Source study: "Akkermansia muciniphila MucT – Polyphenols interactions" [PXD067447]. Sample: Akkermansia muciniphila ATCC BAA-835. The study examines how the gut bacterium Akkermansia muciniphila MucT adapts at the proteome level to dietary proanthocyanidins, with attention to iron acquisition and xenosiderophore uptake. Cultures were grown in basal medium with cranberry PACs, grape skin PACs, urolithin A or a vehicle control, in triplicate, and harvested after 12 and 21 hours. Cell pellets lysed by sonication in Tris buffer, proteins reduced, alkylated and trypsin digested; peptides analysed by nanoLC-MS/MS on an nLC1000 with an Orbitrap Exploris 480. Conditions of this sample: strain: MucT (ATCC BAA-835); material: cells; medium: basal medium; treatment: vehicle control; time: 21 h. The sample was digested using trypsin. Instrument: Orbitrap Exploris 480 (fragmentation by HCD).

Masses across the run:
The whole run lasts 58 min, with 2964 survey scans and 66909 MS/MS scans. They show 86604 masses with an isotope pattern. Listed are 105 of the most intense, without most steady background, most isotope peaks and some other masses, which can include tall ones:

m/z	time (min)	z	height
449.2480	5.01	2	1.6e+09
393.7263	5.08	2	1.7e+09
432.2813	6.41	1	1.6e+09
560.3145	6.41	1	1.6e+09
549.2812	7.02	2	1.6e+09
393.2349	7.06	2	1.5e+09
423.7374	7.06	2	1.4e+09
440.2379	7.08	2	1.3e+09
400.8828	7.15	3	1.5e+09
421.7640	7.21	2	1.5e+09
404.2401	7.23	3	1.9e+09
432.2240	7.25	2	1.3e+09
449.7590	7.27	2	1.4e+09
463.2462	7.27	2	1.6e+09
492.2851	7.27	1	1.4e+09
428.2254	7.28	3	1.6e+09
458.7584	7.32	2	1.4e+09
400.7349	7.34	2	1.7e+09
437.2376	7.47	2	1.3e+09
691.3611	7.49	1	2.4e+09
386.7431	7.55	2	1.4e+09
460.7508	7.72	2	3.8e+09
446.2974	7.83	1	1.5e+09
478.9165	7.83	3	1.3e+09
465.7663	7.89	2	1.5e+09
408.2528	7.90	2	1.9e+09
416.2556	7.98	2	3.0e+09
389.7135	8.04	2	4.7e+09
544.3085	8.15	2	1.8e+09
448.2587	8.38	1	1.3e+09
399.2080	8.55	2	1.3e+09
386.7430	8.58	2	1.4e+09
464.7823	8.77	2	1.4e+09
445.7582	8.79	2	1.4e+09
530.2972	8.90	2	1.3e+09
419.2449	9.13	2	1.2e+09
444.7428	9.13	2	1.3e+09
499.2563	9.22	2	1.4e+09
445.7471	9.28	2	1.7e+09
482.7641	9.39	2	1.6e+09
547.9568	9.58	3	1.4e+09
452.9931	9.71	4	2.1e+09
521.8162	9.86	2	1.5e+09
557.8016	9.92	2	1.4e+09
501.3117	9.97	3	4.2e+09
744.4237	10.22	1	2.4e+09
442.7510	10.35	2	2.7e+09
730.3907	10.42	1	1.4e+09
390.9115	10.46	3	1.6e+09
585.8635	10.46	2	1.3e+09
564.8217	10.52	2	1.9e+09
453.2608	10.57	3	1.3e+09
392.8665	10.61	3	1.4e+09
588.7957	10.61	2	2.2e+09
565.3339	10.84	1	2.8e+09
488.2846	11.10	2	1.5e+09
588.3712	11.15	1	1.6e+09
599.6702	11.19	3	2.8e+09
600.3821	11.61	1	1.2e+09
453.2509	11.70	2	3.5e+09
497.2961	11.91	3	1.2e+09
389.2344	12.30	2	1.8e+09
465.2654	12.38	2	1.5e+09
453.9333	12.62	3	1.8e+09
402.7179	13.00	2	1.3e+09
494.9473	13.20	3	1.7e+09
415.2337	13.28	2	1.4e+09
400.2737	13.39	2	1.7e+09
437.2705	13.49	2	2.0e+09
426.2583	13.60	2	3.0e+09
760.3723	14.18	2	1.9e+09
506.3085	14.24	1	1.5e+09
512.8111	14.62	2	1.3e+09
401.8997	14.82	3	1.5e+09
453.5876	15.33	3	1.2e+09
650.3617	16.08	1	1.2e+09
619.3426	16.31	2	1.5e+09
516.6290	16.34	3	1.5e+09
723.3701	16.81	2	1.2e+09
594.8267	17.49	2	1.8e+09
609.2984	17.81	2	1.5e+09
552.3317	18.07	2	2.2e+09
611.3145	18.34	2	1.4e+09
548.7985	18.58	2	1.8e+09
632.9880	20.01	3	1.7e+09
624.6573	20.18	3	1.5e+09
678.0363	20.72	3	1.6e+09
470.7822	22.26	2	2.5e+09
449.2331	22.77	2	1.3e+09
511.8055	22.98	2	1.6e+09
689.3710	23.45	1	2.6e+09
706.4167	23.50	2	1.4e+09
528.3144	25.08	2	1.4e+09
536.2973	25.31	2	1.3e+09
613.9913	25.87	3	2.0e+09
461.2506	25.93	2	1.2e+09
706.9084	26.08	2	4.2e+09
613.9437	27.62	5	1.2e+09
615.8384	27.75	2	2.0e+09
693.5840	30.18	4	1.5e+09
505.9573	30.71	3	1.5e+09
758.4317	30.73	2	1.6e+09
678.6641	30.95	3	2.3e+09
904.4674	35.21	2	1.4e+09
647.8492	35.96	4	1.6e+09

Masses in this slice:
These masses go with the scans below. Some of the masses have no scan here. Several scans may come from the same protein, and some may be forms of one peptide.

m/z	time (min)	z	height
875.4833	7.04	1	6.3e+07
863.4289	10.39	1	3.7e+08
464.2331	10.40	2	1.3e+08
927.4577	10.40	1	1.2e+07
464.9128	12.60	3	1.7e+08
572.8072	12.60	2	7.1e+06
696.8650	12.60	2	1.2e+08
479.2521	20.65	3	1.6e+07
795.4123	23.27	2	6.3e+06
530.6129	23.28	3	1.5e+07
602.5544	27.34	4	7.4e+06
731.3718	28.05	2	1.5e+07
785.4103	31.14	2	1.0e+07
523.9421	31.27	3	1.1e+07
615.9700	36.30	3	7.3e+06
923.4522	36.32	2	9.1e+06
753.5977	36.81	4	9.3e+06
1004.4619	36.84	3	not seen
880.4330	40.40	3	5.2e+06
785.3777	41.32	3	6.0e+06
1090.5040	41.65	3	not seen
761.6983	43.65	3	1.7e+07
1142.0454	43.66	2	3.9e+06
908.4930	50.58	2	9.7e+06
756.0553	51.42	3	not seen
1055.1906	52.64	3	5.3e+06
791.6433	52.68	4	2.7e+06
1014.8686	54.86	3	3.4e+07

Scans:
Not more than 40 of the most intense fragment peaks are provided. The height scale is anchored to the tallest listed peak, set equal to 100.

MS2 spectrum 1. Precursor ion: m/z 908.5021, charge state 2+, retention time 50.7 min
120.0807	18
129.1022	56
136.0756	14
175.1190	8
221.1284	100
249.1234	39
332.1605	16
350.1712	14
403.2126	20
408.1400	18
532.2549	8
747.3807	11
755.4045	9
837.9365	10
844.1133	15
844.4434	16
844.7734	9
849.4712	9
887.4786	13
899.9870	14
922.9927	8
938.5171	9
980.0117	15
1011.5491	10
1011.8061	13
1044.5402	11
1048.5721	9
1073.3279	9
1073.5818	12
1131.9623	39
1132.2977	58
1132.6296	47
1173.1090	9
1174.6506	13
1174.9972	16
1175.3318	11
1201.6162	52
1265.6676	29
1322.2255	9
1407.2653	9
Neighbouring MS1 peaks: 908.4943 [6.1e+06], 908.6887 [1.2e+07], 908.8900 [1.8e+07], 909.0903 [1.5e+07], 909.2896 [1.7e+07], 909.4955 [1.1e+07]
Peak labels: 120.0807 immonium F, 175.1190 y_1, 755.4045 b_6, 899.9870 precursor-NH3(2+)
First choice: RQLLEDVLPFWFPR
Chance of being right: 0.60
Other candidates: anything else [0.40]
Source protein: N-acylglucosamine 2-epimerase (Amuc_1947, B2UNP4), if the peptide is right

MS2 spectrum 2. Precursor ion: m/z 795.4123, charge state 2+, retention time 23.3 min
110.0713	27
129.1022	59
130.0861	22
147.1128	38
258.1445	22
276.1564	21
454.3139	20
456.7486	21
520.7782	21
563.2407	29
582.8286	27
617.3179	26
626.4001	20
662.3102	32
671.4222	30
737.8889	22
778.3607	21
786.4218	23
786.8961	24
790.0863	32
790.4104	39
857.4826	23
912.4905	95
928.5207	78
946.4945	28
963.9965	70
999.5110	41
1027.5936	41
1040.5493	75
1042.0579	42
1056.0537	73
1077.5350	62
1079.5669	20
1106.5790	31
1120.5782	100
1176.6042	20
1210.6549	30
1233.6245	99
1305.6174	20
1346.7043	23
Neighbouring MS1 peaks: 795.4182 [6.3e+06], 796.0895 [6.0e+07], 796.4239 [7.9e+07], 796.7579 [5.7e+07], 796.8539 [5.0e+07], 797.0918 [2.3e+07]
Peak labels: 110.0713 immonium H, 129.1022 y_1-H2O, 130.0861 y_1-NH3, 147.1128 y_1, 563.2407 b_4, 582.8286 y_11(2+), 662.3102 b_5, 671.4222 y_6, 786.8961 precursor-NH3(2+), 857.4826 y_8, 928.5207 y_9, 1027.5936 y_10
First choice: MFFHVAADGTPIRK
Chance of being right: 0.90
Source protein: N-acylglucosamine 2-epimerase (Amuc_1947, B2UNP4)
Probably co-isolated: VRVVTANGDQLGVMNTRDALEK/3 at m/z 796.09, with 276.1564 y_2, 454.3139 b_4, 626.4001 b_6, 912.4905 b_9, 946.4945 y_8, 1040.5493 b_10, 1077.5350 y_9, 1176.6042 y_10, 1210.6549 b_12, 1233.6245 y_11, 1346.7043 y_12

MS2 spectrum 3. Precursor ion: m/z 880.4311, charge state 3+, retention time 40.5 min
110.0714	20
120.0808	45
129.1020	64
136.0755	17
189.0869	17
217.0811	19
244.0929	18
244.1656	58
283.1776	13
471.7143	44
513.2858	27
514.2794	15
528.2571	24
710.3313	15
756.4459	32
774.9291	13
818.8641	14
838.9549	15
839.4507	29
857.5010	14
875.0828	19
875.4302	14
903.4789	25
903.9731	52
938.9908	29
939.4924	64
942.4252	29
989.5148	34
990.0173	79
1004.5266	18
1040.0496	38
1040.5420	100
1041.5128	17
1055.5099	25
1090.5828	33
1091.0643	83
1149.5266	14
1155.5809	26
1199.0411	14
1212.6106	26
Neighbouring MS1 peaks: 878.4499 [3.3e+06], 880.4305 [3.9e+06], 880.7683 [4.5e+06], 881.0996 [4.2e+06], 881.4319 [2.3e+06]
Peak labels: 110.0714 immonium H, 120.0808 immonium F, 129.1020 y_1-H2O, 244.1656 y_2, 283.1776 PGK internal, 471.7143 b_7(2+), 513.2858 PGKMV internal, 528.2571 b_8(2+), 756.4459 y_7, 857.5010 y_8, 942.4252 b_7, 1055.5099 b_8
First choice: EARHWFDIFTDNCFTPGKMVPK
Chance of being right: 0.60
Other candidates: SENETTTAEETAVTTLARFEVPSR [0.05]; anything else [0.35]
Different peptides fit this precursor.
Source protein: N-acylglucosamine 2-epimerase (Amuc_1947, B2UNP4), if the peptide is right

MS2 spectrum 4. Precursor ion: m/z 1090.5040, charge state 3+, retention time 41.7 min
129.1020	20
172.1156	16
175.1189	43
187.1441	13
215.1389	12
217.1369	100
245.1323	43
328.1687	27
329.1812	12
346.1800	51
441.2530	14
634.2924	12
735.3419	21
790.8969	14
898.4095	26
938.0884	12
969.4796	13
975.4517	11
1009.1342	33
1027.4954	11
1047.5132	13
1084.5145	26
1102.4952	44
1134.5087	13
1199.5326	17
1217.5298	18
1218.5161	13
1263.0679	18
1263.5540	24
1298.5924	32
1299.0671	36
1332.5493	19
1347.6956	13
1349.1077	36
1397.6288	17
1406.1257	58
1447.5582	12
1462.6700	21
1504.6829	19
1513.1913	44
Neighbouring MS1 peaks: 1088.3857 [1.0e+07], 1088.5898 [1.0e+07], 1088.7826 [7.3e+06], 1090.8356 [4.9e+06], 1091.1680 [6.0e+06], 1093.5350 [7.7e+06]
Peak labels: 175.1189 y_1, 187.1441 IT-CO internal, 215.1389 IT internal, 217.1369 a_2, 245.1323 b_2, 328.1687 b_3-H2O, 329.1812 TLN internal, 346.1800 b_3, 441.2530 b_4-H2O, 634.2924 y_5, 735.3419 y_6, 790.8969 b_13(2+), 898.4095 y_7, 969.4796 b_16(2+), 975.4517 y_24(3+), 1009.1342 y_25(3+), 1084.5145 b_18(2+), 1102.4952 y_9, 1134.5087 y_18(2+), 1199.5326 y_10-H2O, 1217.5298 y_10, 1263.0679 y_20(2+), 1298.5924 y_21(2+), 1332.5493 y_11, 1349.1077 y_22(2+), 1397.6288 y_23-NH3(2+), 1406.1257 y_23(2+), 1447.5582 y_12, 1462.6700 y_24(2+), 1504.6829 y_25-NH3(2+), 1513.1913 y_25(2+)
First choice: MITLNTAQEMRKYLEDDDGFYTGWTDR
Chance of being right: 0.99
Source protein: N-acylglucosamine 2-epimerase (Amuc_1947, B2UNP4)

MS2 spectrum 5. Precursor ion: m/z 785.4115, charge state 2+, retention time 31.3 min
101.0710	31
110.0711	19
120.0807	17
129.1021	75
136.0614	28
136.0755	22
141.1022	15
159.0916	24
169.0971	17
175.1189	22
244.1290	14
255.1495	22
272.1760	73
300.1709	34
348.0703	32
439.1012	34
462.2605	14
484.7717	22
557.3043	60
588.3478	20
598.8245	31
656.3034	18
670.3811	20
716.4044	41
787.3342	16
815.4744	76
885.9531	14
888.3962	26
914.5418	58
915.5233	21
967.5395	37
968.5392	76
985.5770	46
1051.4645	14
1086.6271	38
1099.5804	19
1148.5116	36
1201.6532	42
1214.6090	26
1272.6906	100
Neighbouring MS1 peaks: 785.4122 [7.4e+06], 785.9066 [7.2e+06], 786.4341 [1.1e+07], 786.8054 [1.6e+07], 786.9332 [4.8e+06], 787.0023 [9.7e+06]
Peak labels: 120.0807 immonium F, 136.0755 immonium Y, 175.1189 y_1, 244.1290 b_3, 967.5395 y_8, 1214.6090 b_12-H2O
First choice: AATLDMPSLGKFYR
Chance of being right: 0.60
Other candidates: anything else [0.40]
Source protein: N-acylglucosamine 2-epimerase (Amuc_1947, B2UNP4), if the peptide is right

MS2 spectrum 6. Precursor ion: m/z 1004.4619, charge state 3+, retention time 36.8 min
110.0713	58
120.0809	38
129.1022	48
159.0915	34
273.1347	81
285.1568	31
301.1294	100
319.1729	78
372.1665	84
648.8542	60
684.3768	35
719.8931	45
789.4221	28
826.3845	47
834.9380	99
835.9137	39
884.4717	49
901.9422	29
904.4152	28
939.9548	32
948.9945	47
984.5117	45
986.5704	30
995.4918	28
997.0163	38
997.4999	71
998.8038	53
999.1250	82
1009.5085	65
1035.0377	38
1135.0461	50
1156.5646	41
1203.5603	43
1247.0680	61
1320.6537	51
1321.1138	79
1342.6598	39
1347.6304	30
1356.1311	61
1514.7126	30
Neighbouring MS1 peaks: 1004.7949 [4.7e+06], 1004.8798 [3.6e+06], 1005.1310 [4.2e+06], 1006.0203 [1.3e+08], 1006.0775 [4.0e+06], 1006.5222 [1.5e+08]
Peak labels: 110.0713 immonium H, 120.0809 immonium F, 159.0915 immonium W, 273.1347 a_2, 301.1294 b_2, 319.1729 y_3, 372.1665 b_3, 789.4221 y_7, 826.3845 y_14(2+), 904.4152 y_23(3+), 939.9548 y_16(2+), 1009.5085 y_9, 1135.0461 y_19(2+), 1156.5646 y_10, 1203.5603 y_20(2+), 1247.0680 y_21(2+), 1342.6598 y_11, 1347.6304 y_23-NH3(2+), 1356.1311 y_23(2+), 1514.7126 y_13
First choice: NWAFSHFQDVQHGDWFGYLNKDGSR
Chance of being right: 0.99
Source protein: N-acylglucosamine 2-epimerase (Amuc_1947, B2UNP4)

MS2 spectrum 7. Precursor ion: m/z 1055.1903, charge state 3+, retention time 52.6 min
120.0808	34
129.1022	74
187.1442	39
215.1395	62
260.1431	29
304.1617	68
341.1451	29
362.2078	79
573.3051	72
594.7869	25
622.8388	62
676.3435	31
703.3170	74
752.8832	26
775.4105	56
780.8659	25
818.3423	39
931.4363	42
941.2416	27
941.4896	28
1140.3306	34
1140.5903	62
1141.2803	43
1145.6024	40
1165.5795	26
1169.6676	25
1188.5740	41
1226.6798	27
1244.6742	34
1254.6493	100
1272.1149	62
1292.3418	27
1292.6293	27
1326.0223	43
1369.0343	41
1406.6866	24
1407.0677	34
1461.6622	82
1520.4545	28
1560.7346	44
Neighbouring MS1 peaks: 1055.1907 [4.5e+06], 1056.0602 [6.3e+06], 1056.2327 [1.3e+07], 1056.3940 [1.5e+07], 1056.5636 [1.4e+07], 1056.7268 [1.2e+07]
Peak labels: 120.0808 immonium F, 187.1442 a_2, 215.1395 b_2, 260.1431 MK internal, 304.1617 y_2, 362.2078 b_3, 573.3051 b_10(2+), 594.7869 y_10(2+), 622.8388 b_11(2+), 703.3170 y_5, 752.8832 b_13(2+), 780.8659 y_14(2+), 818.3423 y_6, 931.4363 y_7, 1145.6024 b_10, 1188.5740 y_10, 1244.6742 b_11, 1272.1149 y_23(2+), 1461.6622 y_13, 1560.7346 y_14
First choice: TLFMKPDIQAVMEVVGTDGSIIDHFDER
Chance of being right: 0.90
Source protein: N-acylglucosamine 2-epimerase (Amuc_1947, B2UNP4)

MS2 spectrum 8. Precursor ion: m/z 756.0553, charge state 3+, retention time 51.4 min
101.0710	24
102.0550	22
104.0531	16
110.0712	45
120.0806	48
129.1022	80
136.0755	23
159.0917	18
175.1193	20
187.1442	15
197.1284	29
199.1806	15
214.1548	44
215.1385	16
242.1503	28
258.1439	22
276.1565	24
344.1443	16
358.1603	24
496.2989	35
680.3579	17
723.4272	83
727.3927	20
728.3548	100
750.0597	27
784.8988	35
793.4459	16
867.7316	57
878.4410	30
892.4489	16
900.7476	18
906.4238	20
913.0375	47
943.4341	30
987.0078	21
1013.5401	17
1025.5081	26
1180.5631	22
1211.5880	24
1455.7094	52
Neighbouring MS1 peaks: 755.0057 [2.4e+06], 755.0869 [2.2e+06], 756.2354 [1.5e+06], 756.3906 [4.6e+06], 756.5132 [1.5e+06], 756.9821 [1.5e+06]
Peak labels: 101.0710 a_1, 102.0550 immonium E, 120.0806 immonium F, 129.1022 y_1-H2O, 136.0755 immonium Y, 159.0917 immonium W, 214.1548 a_2, 242.1503 b_2, 258.1439 y_2-H2O, 276.1565 y_2, 344.1443 EDV internal, 358.1603 LED internal, 680.3579 b_6-H2O, 728.3548 y_11(2+), 750.0597 precursor-H2O(3+), 784.8988 y_12(2+), 793.4459 b_7-H2O, 878.4410 y_7, 987.0078 b_16-H2O(2+), 1025.5081 y_8, 1211.5880 y_9, 1455.7094 y_11
First choice: QLLEDVLPFWFPRAYDEK
Chance of being right: 0.90
Source protein: N-acylglucosamine 2-epimerase (Amuc_1947, B2UNP4)

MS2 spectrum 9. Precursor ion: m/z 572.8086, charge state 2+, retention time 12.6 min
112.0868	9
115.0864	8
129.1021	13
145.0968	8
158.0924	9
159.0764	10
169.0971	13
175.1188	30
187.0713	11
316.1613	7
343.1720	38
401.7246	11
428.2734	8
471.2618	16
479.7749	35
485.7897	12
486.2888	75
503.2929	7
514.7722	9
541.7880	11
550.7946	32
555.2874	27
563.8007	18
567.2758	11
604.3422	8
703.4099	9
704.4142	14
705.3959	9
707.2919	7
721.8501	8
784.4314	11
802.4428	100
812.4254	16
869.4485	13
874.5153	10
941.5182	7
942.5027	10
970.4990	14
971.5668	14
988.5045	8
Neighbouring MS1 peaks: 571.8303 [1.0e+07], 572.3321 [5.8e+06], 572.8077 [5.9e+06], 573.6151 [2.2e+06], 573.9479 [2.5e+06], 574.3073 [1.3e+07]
Peak labels: 112.0868 immonium R-NH3, 158.0924 y_1-NH3, 159.0764 a_2, 175.1188 y_1, 187.0713 b_2, 316.1613 y_3-NH3, 343.1720 b_3, 401.7246 y_8(2+), 471.2618 y_9-NH3(2+), 479.7749 y_9(2+), 503.2929 y_5, 563.8007 precursor-H2O(2+), 604.3422 y_6, 705.3959 y_7, 784.4314 y_8-H2O, 802.4428 y_8, 812.4254 b_8, 869.4485 b_9, 941.5182 y_9-NH3, 942.5027 a_10, 970.4990 b_10
First choice: GERPTTGLGTR
Chance of being right: 0.99
Source protein: N-acylglucosamine 2-epimerase (Amuc_1947, B2UNP4)

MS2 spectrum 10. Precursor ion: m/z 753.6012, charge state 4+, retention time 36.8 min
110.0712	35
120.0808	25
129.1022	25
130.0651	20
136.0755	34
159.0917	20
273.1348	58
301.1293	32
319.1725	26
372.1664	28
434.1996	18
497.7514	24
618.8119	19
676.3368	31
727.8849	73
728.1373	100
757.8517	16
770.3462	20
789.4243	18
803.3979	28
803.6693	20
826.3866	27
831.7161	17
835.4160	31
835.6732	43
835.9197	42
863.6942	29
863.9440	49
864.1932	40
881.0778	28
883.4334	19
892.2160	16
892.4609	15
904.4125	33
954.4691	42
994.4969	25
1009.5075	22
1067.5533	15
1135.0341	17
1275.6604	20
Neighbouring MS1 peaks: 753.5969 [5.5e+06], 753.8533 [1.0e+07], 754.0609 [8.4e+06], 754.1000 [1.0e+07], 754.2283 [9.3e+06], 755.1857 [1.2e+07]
Same neutral mass as scan 6, in a different charge state and at about the same time. Recurring here: scan 6's b_2, b_3, y_3, y_7, y_9, y_14(2+), y_19(2+) and y_23(3+).
Peak labels: 110.0712 immonium H, 120.0808 immonium F, 136.0755 immonium Y, 159.0917 immonium W, 273.1348 a_2, 301.1293 b_2, 319.1725 y_3, 372.1664 b_3, 434.1996 y_4, 676.3368 y_6, 757.8517 y_13(2+), 789.4243 y_7, 826.3866 y_14(2+), 831.7161 y_21(3+), 904.4125 y_23(3+), 1009.5075 y_9, 1135.0341 y_19(2+)
First choice: NWAFSHFQDVQHGDWFGYLNKDGSR
Chance of being right: 0.90
Source protein: N-acylglucosamine 2-epimerase (Amuc_1947, B2UNP4)

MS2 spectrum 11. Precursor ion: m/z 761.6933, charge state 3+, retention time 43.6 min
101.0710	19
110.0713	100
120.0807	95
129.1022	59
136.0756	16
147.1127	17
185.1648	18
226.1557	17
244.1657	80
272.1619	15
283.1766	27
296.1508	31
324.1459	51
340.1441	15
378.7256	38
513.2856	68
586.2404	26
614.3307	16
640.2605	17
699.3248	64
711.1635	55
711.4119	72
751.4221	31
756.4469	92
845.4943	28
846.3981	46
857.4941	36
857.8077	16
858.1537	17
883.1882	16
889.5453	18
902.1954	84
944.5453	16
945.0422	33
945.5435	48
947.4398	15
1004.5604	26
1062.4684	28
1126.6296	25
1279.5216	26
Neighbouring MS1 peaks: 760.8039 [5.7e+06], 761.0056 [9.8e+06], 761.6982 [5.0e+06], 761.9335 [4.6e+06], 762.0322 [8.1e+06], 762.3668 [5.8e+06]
Peak labels: 110.0713 immonium H, 120.0807 immonium F, 129.1022 y_1-H2O, 147.1127 y_1, 226.1557 y_2-H2O, 244.1657 y_2, 283.1766 PGK internal, 296.1508 a_2, 324.1459 b_2, 378.7256 y_7(2+), 513.2856 PGKMV internal, 586.2404 b_4, 640.2605 b_10(2+), 699.3248 b_5, 756.4469 y_7, 846.3981 b_6, 857.4941 y_8, 947.4398 b_7, 1004.5604 y_9, 1062.4684 b_8, 1279.5216 b_10
First choice: HWFDIFTDNCFTPGKMVPK
Chance of being right: 0.99
Source protein: N-acylglucosamine 2-epimerase (Amuc_1947, B2UNP4)

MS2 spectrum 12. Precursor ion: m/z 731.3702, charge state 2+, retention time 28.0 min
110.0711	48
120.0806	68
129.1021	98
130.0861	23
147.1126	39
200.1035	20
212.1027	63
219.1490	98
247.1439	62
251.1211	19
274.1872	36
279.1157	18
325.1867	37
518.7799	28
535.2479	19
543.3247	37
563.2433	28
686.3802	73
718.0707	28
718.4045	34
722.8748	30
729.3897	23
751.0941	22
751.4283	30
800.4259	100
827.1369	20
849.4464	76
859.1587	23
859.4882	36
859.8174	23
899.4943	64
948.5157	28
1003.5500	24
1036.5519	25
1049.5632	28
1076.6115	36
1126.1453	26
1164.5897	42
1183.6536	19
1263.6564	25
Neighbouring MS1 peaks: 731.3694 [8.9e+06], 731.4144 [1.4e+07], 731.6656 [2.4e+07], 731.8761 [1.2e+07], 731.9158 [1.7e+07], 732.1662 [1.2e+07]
Against scan 2, this peptide measures about 128.08 Da lighter. Recurring here: that scan's b_4. Shifted by that mass, divided by the ion's charge: that scan's y_6 to 543.3247 (y_5 here), y_8 to 729.3897 (y_7 here), y_9 to 800.4259 (y_8 here), y_10 to 899.4943 (y_9 here), y_11(2+) to 518.7799 (y_10(2+) here).
Peak labels: 110.0711 immonium H, 120.0806 immonium F, 251.1211 a_2, 279.1157 b_2, 518.7799 y_10(2+), 535.2479 a_4, 543.3247 y_5, 563.2433 b_4, 729.3897 y_7, 800.4259 y_8, 899.4943 y_9, 1036.5519 y_10
First choice: MFFHVAADGTPIR
Chance of being right: 0.99
Source protein: N-acylglucosamine 2-epimerase (Amuc_1947, B2UNP4)

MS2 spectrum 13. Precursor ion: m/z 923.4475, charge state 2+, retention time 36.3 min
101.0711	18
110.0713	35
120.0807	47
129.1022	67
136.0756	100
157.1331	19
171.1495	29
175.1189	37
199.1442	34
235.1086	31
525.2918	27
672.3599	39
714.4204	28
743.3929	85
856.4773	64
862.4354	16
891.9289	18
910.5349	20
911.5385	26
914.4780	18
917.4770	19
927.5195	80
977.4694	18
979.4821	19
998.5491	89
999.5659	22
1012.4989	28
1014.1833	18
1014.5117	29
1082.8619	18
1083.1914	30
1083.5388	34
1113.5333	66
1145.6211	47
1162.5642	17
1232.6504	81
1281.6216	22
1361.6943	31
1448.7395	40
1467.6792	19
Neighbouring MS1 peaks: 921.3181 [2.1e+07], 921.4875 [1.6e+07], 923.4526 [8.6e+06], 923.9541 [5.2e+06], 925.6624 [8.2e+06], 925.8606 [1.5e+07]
Peak labels: 110.0713 immonium H, 120.0807 immonium F, 136.0756 immonium Y, 175.1189 y_1, 235.1086 b_2, 525.2918 y_5, 672.3599 y_6, 743.3929 y_7, 856.4773 y_8, 927.5195 y_9, 998.5491 y_10, 1145.6211 y_11, 1232.6504 y_12, 1361.6943 y_13, 1448.7395 y_14
First choice: YAYSESFAAIAFAAHAR
Chance of being right: 0.99
Source protein: N-acylglucosamine 2-epimerase (Amuc_1947, B2UNP4)

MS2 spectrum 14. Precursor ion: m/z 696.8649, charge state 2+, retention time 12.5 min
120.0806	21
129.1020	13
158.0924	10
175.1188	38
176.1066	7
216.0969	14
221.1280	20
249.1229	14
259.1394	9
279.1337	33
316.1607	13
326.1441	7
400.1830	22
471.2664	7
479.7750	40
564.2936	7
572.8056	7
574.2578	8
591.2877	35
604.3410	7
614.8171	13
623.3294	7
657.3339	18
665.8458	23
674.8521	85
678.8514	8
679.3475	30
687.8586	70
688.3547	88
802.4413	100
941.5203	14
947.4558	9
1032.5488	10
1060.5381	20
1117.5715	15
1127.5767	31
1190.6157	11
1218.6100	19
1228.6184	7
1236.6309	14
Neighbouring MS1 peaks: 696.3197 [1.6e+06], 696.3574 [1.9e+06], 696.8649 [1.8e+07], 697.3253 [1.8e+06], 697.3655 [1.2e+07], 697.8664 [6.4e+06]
Against scan 9, this peptide measures about 248.11 Da heavier. The two peak together, so the shorter may have broken off the longer in the ion source. The peaks in common include that scan's y_1, y_6, y_8 and y_9(2+). Shifted by that mass: scan 9's b_3 to 591.2877 (b_5 here), b_8 to 1060.5381 (b_10 here), b_9 to 1117.5715 (b_11 here), b_10 to 1218.6100 (b_12 here).
Peak labels: 120.0806 immonium F, 158.0924 y_1-NH3, 175.1188 y_1, 221.1280 a_2, 249.1229 b_2, 259.1394 y_2-NH3, 316.1607 y_3-NH3, 471.2664 y_9-NH3(2+), 479.7750 y_9(2+), 564.2936 y_11-NH3(2+), 572.8056 y_11(2+), 574.2578 b_5-NH3, 591.2877 b_5, 604.3410 y_6, 614.8171 y_12-NH3(2+), 623.3294 y_12(2+), 687.8586 precursor-H2O(2+), 688.3547 precursor-H2O(2+) isotope, 802.4413 y_8, 941.5203 y_9-NH3, 947.4558 b_9, 1032.5488 a_10, 1060.5381 b_10, 1117.5715 b_11, 1127.5767 y_11-NH3, 1190.6157 a_12, 1218.6100 b_12, 1228.6184 y_12-NH3
First choice: FTGERPTTGLGTR
Chance of being right: 0.99
Source protein: N-acylglucosamine 2-epimerase (Amuc_1947, B2UNP4)

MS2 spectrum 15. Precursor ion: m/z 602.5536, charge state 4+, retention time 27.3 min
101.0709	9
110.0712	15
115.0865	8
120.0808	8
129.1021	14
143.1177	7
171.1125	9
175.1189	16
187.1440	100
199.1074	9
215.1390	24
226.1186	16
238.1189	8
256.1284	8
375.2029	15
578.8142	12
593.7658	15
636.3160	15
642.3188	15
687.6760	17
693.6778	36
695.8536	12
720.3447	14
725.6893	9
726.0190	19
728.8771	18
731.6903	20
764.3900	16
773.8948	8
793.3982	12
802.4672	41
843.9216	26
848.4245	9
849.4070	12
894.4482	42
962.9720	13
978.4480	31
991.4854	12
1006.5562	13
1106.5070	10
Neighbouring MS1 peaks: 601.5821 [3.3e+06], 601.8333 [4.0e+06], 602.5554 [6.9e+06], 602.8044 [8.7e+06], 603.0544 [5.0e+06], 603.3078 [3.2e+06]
Peak labels: 110.0712 immonium H, 120.0808 immonium F, 175.1189 y_1, 187.1440 a_2, 215.1390 b_2, 578.8142 y_9(2+), 642.3188 y_16(3+), 693.6778 y_18(3+), 728.8771 y_12(2+), 731.6903 y_19(3+), 793.3982 y_13(2+), 843.9216 y_14(2+), 894.4482 y_15(2+), 962.9720 y_16(2+), 991.4854 y_17(2+)
First choice: TLNPGHTTEGGWFVLEEARHR
Chance of being right: 0.99
Source protein: N-acylglucosamine 2-epimerase (Amuc_1947, B2UNP4)

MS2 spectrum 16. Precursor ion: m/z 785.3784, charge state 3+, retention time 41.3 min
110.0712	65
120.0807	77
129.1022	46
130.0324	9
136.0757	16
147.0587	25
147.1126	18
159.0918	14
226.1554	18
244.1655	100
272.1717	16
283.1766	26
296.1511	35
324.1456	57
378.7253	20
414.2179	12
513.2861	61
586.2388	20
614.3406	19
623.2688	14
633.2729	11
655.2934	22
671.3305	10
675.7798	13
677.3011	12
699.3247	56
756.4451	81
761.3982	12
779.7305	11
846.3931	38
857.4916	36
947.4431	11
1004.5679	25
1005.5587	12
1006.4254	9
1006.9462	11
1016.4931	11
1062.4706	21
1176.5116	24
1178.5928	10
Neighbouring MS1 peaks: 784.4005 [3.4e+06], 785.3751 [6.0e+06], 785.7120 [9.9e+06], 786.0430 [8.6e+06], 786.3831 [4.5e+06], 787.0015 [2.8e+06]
Compared with scan 11, this peptide measures about 71.06 Da heavier. Recurring here: that scan's b_7, b_8, y_1, y_2, y_7, y_7(2+), y_8 and y_9. Moved by the same mass, divided by the ion's charge: scan 11's b_10(2+) to 675.7798.
Peak labels: 110.0712 immonium H, 120.0807 immonium F, 129.1022 y_1-H2O, 147.1126 y_1, 159.0918 immonium W, 226.1554 y_2-H2O, 244.1655 y_2, 283.1766 PGK internal, 296.1511 a_2, 324.1456 b_2, 378.7253 y_7(2+), 414.2179 PGKM internal, 513.2861 PGKMV internal, 586.2388 b_4, 671.3305 a_5, 675.7798 b_10(2+), 699.3247 b_5, 756.4451 y_7, 846.3931 b_6, 857.4916 y_8, 947.4431 b_7, 1004.5679 y_9, 1062.4706 b_8, 1176.5116 b_9, 1178.5928 y_10
First choice: HWFDIFTDNC(pam)FTPGKMVPK
Chance of being right: 0.90
Source protein: N-acylglucosamine 2-epimerase (Amuc_1947, B2UNP4)

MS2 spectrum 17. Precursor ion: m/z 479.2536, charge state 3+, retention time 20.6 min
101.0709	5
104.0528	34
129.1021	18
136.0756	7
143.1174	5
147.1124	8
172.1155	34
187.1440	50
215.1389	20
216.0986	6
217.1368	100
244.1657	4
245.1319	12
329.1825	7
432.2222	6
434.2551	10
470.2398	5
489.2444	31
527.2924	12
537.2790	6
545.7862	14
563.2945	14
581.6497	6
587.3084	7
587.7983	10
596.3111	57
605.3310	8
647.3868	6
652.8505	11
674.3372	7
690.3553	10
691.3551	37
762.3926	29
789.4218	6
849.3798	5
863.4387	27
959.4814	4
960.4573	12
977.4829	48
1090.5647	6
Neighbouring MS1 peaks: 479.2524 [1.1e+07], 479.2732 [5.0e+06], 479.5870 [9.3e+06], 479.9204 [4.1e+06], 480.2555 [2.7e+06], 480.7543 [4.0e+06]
Compared with scan 4, the neutral mass is about 1833.75 Da lighter. The peaks in common include scan 4's b_2. Shifted by that mass, divided by the ion's charge: scan 4's y_22(2+) to 432.2222 (y_7(2+) here), y_23(2+) to 489.2444 (y_8(2+) here), y_24(2+) to 545.7862 (y_9(2+) here), y_25(2+) to 596.3111 (y_10(2+) here).
Peak labels: 101.0709 immonium Q, 104.0528 immonium M, 129.1021 y_1-H2O, 147.1124 y_1, 187.1440 IT-CO internal, 215.1389 IT internal, 216.0986 NT internal, 217.1368 a_2, 245.1319 b_2, 329.1825 TLN internal, 432.2222 y_7(2+), 434.2551 y_3, 489.2444 y_8(2+), 537.2790 y_9-NH3(2+), 545.7862 y_9(2+), 563.2945 y_4, 587.3084 y_10-H2O(2+), 587.7983 y_10-NH3(2+), 596.3111 y_10(2+), 652.8505 y_11(2+), 691.3551 y_5, 762.3926 y_6, 863.4387 y_7, 959.4814 y_8-H2O, 960.4573 y_8-NH3, 977.4829 y_8, 1090.5647 y_9
First choice: MITLNTAQEMRK
Chance of being right: 0.99
Source protein: N-acylglucosamine 2-epimerase (Amuc_1947, B2UNP4)
Probably co-isolated: GRIAEYVKQFPK/3 at m/z 479.27, with 244.1657 y_2, 527.2924 b_5, 647.3868 y_5, 690.3553 b_6, 789.4218 b_7

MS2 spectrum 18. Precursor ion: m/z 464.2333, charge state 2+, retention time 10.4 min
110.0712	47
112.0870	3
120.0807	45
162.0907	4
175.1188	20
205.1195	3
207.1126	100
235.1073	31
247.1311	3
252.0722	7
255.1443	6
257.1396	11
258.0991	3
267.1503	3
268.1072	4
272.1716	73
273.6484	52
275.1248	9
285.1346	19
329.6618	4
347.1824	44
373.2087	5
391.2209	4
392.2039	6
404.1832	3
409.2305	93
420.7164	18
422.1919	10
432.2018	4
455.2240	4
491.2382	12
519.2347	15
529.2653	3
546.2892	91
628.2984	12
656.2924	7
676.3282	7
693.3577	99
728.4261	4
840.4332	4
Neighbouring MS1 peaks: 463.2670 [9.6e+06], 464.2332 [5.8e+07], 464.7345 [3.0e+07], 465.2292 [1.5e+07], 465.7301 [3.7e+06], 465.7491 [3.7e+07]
Peak labels: 110.0712 immonium H, 112.0870 immonium R-NH3, 120.0807 immonium F, 175.1188 y_1, 207.1126 a_2, 235.1073 b_2, 247.1311 HH-CO internal, 255.1443 y_2-NH3, 257.1396 FH-CO internal, 272.1716 y_2, 273.6484 y_4(2+), 275.1248 HH internal, 285.1346 FH internal, 347.1824 y_5(2+), 391.2209 y_3-H2O, 392.2039 y_3-NH3, 409.2305 y_3, 420.7164 y_6(2+), 422.1919 FHH internal, 432.2018 FFH internal, 455.2240 precursor-H2O(2+), 491.2382 a_4, 519.2347 b_4, 529.2653 y_4-NH3, 546.2892 y_4, 628.2984 a_5, 656.2924 b_5, 676.3282 y_5-NH3, 693.3577 y_5, 840.4332 y_6
First choice: SFFHHPR
Chance of being right: 0.99
Source protein: N-acylglucosamine 2-epimerase (Amuc_1947, B2UNP4)

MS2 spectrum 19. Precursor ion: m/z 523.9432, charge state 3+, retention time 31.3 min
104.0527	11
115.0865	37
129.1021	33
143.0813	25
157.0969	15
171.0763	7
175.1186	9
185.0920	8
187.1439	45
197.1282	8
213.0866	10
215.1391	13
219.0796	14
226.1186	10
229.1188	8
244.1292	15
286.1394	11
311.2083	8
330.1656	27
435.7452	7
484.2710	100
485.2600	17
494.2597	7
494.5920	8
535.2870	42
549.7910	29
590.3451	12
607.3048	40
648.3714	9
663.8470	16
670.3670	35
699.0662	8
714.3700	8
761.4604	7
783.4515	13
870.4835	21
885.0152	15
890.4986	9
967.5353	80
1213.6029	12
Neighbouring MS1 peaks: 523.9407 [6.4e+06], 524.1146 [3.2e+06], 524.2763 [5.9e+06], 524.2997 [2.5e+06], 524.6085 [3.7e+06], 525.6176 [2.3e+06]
Peak labels: 104.0527 immonium M, 115.0865 a_2, 143.0813 b_2, 175.1186 y_1, 185.0920 PS internal, 187.1439 TL-CO internal, 197.1282 TL-H2O internal, 215.1391 TL internal, 226.1186 b_3-H2O, 229.1188 LD internal, 244.1292 b_3, 330.1656 TLD internal, 435.7452 y_7(2+), 484.2710 y_8(2+), 549.7910 y_9(2+), 607.3048 y_10(2+), 663.8470 y_11(2+), 670.3670 y_5, 714.3700 y_12(2+), 783.4515 y_6, 870.4835 y_7, 967.5353 y_8, 1213.6029 y_10
First choice: AATLDMPSLGKFYR
Chance of being right: 0.99
Source protein: N-acylglucosamine 2-epimerase (Amuc_1947, B2UNP4)
Probably co-isolated: GVELIPFSGK/2 at m/z 523.80, with 157.0969 b_2, 286.1394 b_3, 535.2870 y_5, 648.3714 y_6, 761.4604 y_7, 890.4986 y_8

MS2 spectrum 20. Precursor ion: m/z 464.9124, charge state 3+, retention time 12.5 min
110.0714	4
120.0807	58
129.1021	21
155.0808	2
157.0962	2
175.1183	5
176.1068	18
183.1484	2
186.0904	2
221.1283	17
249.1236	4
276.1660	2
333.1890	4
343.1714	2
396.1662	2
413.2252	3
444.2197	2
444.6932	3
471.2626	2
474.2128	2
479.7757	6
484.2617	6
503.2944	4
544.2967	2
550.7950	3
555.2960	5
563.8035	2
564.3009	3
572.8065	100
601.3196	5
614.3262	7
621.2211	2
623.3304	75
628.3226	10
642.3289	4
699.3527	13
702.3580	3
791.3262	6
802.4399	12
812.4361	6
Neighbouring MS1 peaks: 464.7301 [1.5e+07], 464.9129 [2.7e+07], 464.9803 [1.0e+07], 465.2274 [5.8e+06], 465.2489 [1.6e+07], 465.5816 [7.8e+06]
The same neutral mass as scan 14, at another charge and at about the same time. Recurring here: that scan's b_2, y_1, y_8, y_9(2+), y_11(2+) and y_12(2+).
Peak labels: 120.0807 immonium F, 175.1183 y_1, 221.1283 a_2, 249.1236 b_2, 276.1660 y_2, 333.1890 y_3, 343.1714 GER internal, 444.2197 TGER internal, 471.2626 y_9-NH3(2+), 479.7757 y_9(2+), 503.2944 y_5, 544.2967 y_10(2+), 563.8035 y_11-H2O(2+), 572.8065 y_11(2+), 614.3262 y_12-H2O(2+), 623.3304 y_12(2+), 802.4399 y_8
First choice: FTGERPTTGLGTR
Chance of being right: 0.99
Source protein: N-acylglucosamine 2-epimerase (Amuc_1947, B2UNP4)
Probably co-isolated: GVCQHHDLGPLGSAAHTR/4 at m/z 464.73, with 157.0962 b_2, 413.2252 y_3, 484.2617 y_4, 555.2960 y_5, 642.3289 y_6, 699.3527 y_7, 812.4361 y_8

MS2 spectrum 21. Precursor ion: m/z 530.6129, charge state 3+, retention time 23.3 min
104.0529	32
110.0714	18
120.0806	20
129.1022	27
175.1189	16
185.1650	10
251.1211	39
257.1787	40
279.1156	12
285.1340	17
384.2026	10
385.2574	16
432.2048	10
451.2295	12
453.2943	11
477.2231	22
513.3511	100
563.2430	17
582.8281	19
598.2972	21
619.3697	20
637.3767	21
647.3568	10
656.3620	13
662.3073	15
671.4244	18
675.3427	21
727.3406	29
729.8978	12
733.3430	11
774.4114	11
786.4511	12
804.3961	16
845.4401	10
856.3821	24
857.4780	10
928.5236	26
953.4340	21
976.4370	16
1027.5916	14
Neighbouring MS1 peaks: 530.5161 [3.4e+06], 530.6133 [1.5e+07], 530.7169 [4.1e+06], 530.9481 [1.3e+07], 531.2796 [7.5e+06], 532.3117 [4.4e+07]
Same neutral mass as scan 2, at another charge and at about the same time. The peaks in common include scan 2's b_4, b_5, y_6, y_8, y_9, y_10 and y_11(2+).
Peak labels: 104.0529 immonium M, 110.0714 immonium H, 120.0806 immonium F, 129.1022 y_1-H2O, 251.1211 a_2, 257.1787 y_4(2+), 279.1156 b_2, 285.1340 FH internal, 384.2026 FHV internal, 432.2048 FFH internal, 513.3511 y_4, 563.2430 b_4, 582.8281 y_11(2+), 647.3568 y_12-H2O(2+), 656.3620 y_12(2+), 662.3073 b_5, 671.4244 y_6, 729.8978 y_13(2+), 733.3430 b_6, 786.4511 y_7, 804.3961 b_7, 857.4780 y_8, 928.5236 y_9, 976.4370 b_9, 1027.5916 y_10
First choice: MFFHVAADGTPIRK
Chance of being right: 0.99
Source protein: N-acylglucosamine 2-epimerase (Amuc_1947, B2UNP4)

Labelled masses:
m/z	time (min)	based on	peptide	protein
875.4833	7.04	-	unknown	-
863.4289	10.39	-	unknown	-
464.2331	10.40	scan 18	SFFHHPR	N-acylglucosamine 2-epimerase (B2UNP4)
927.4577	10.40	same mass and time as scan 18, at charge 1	SFFHHPR	N-acylglucosamine 2-epimerase (B2UNP4)
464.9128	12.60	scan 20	FTGERPTTGLGTR	N-acylglucosamine 2-epimerase (B2UNP4)
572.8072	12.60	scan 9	GERPTTGLGTR	N-acylglucosamine 2-epimerase (B2UNP4)
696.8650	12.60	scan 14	FTGERPTTGLGTR	N-acylglucosamine 2-epimerase (B2UNP4)
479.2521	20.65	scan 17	MITLNTAQEMRK	N-acylglucosamine 2-epimerase (B2UNP4)
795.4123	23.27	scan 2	MFFHVAADGTPIRK	N-acylglucosamine 2-epimerase (B2UNP4)
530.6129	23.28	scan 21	MFFHVAADGTPIRK	N-acylglucosamine 2-epimerase (B2UNP4)
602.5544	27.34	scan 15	TLNPGHTTEGGWFVLEEARHR	N-acylglucosamine 2-epimerase (B2UNP4)
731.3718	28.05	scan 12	MFFHVAADGTPIR	N-acylglucosamine 2-epimerase (B2UNP4)
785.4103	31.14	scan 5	AATLDMPSLGKFYR (uncertain)	N-acylglucosamine 2-epimerase (B2UNP4), if the peptide is right
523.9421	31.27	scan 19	AATLDMPSLGKFYR	N-acylglucosamine 2-epimerase (B2UNP4)
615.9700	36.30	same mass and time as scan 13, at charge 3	YAYSESFAAIAFAAHAR	N-acylglucosamine 2-epimerase (B2UNP4)
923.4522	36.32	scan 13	YAYSESFAAIAFAAHAR	N-acylglucosamine 2-epimerase (B2UNP4)
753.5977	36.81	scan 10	NWAFSHFQDVQHGDWFGYLNKDGSR	N-acylglucosamine 2-epimerase (B2UNP4)
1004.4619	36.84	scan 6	NWAFSHFQDVQHGDWFGYLNKDGSR	N-acylglucosamine 2-epimerase (B2UNP4)
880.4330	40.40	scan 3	EARHWFDIFTDNCFTPGKMVPK (uncertain)	N-acylglucosamine 2-epimerase (B2UNP4), if the peptide is right
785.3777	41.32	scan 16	HWFDIFTDNC(pam)FTPGKMVPK	N-acylglucosamine 2-epimerase (B2UNP4)
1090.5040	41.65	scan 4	MITLNTAQEMRKYLEDDDGFYTGWTDR	N-acylglucosamine 2-epimerase (B2UNP4)
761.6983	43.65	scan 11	HWFDIFTDNCFTPGKMVPK	N-acylglucosamine 2-epimerase (B2UNP4)
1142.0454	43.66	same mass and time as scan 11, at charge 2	HWFDIFTDNCFTPGKMVPK	N-acylglucosamine 2-epimerase (B2UNP4)
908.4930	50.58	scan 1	RQLLEDVLPFWFPR (uncertain)	N-acylglucosamine 2-epimerase (B2UNP4), if the peptide is right
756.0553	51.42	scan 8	QLLEDVLPFWFPRAYDEK	N-acylglucosamine 2-epimerase (B2UNP4)
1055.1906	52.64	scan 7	TLFMKPDIQAVMEVVGTDGSIIDHFDER	N-acylglucosamine 2-epimerase (B2UNP4)
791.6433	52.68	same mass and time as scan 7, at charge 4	TLFMKPDIQAVMEVVGTDGSIIDHFDER	N-acylglucosamine 2-epimerase (B2UNP4)
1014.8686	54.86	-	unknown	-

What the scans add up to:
- Scans 2, 4, 6, 7, 8, 9, 10, 11, 12, 13, 14, 15, 16, 17, 18, 19, 20 and 21: 14 peptides of N-acylglucosamine 2-epimerase (Amuc_1947, B2UNP4). These scans cover residues 2-15, 17-34, 101-114, 117-133, 146-204, 211-259, 340-364 and 375-381 of its 393 residues. Scans 1, 3 and 5 may belong here too.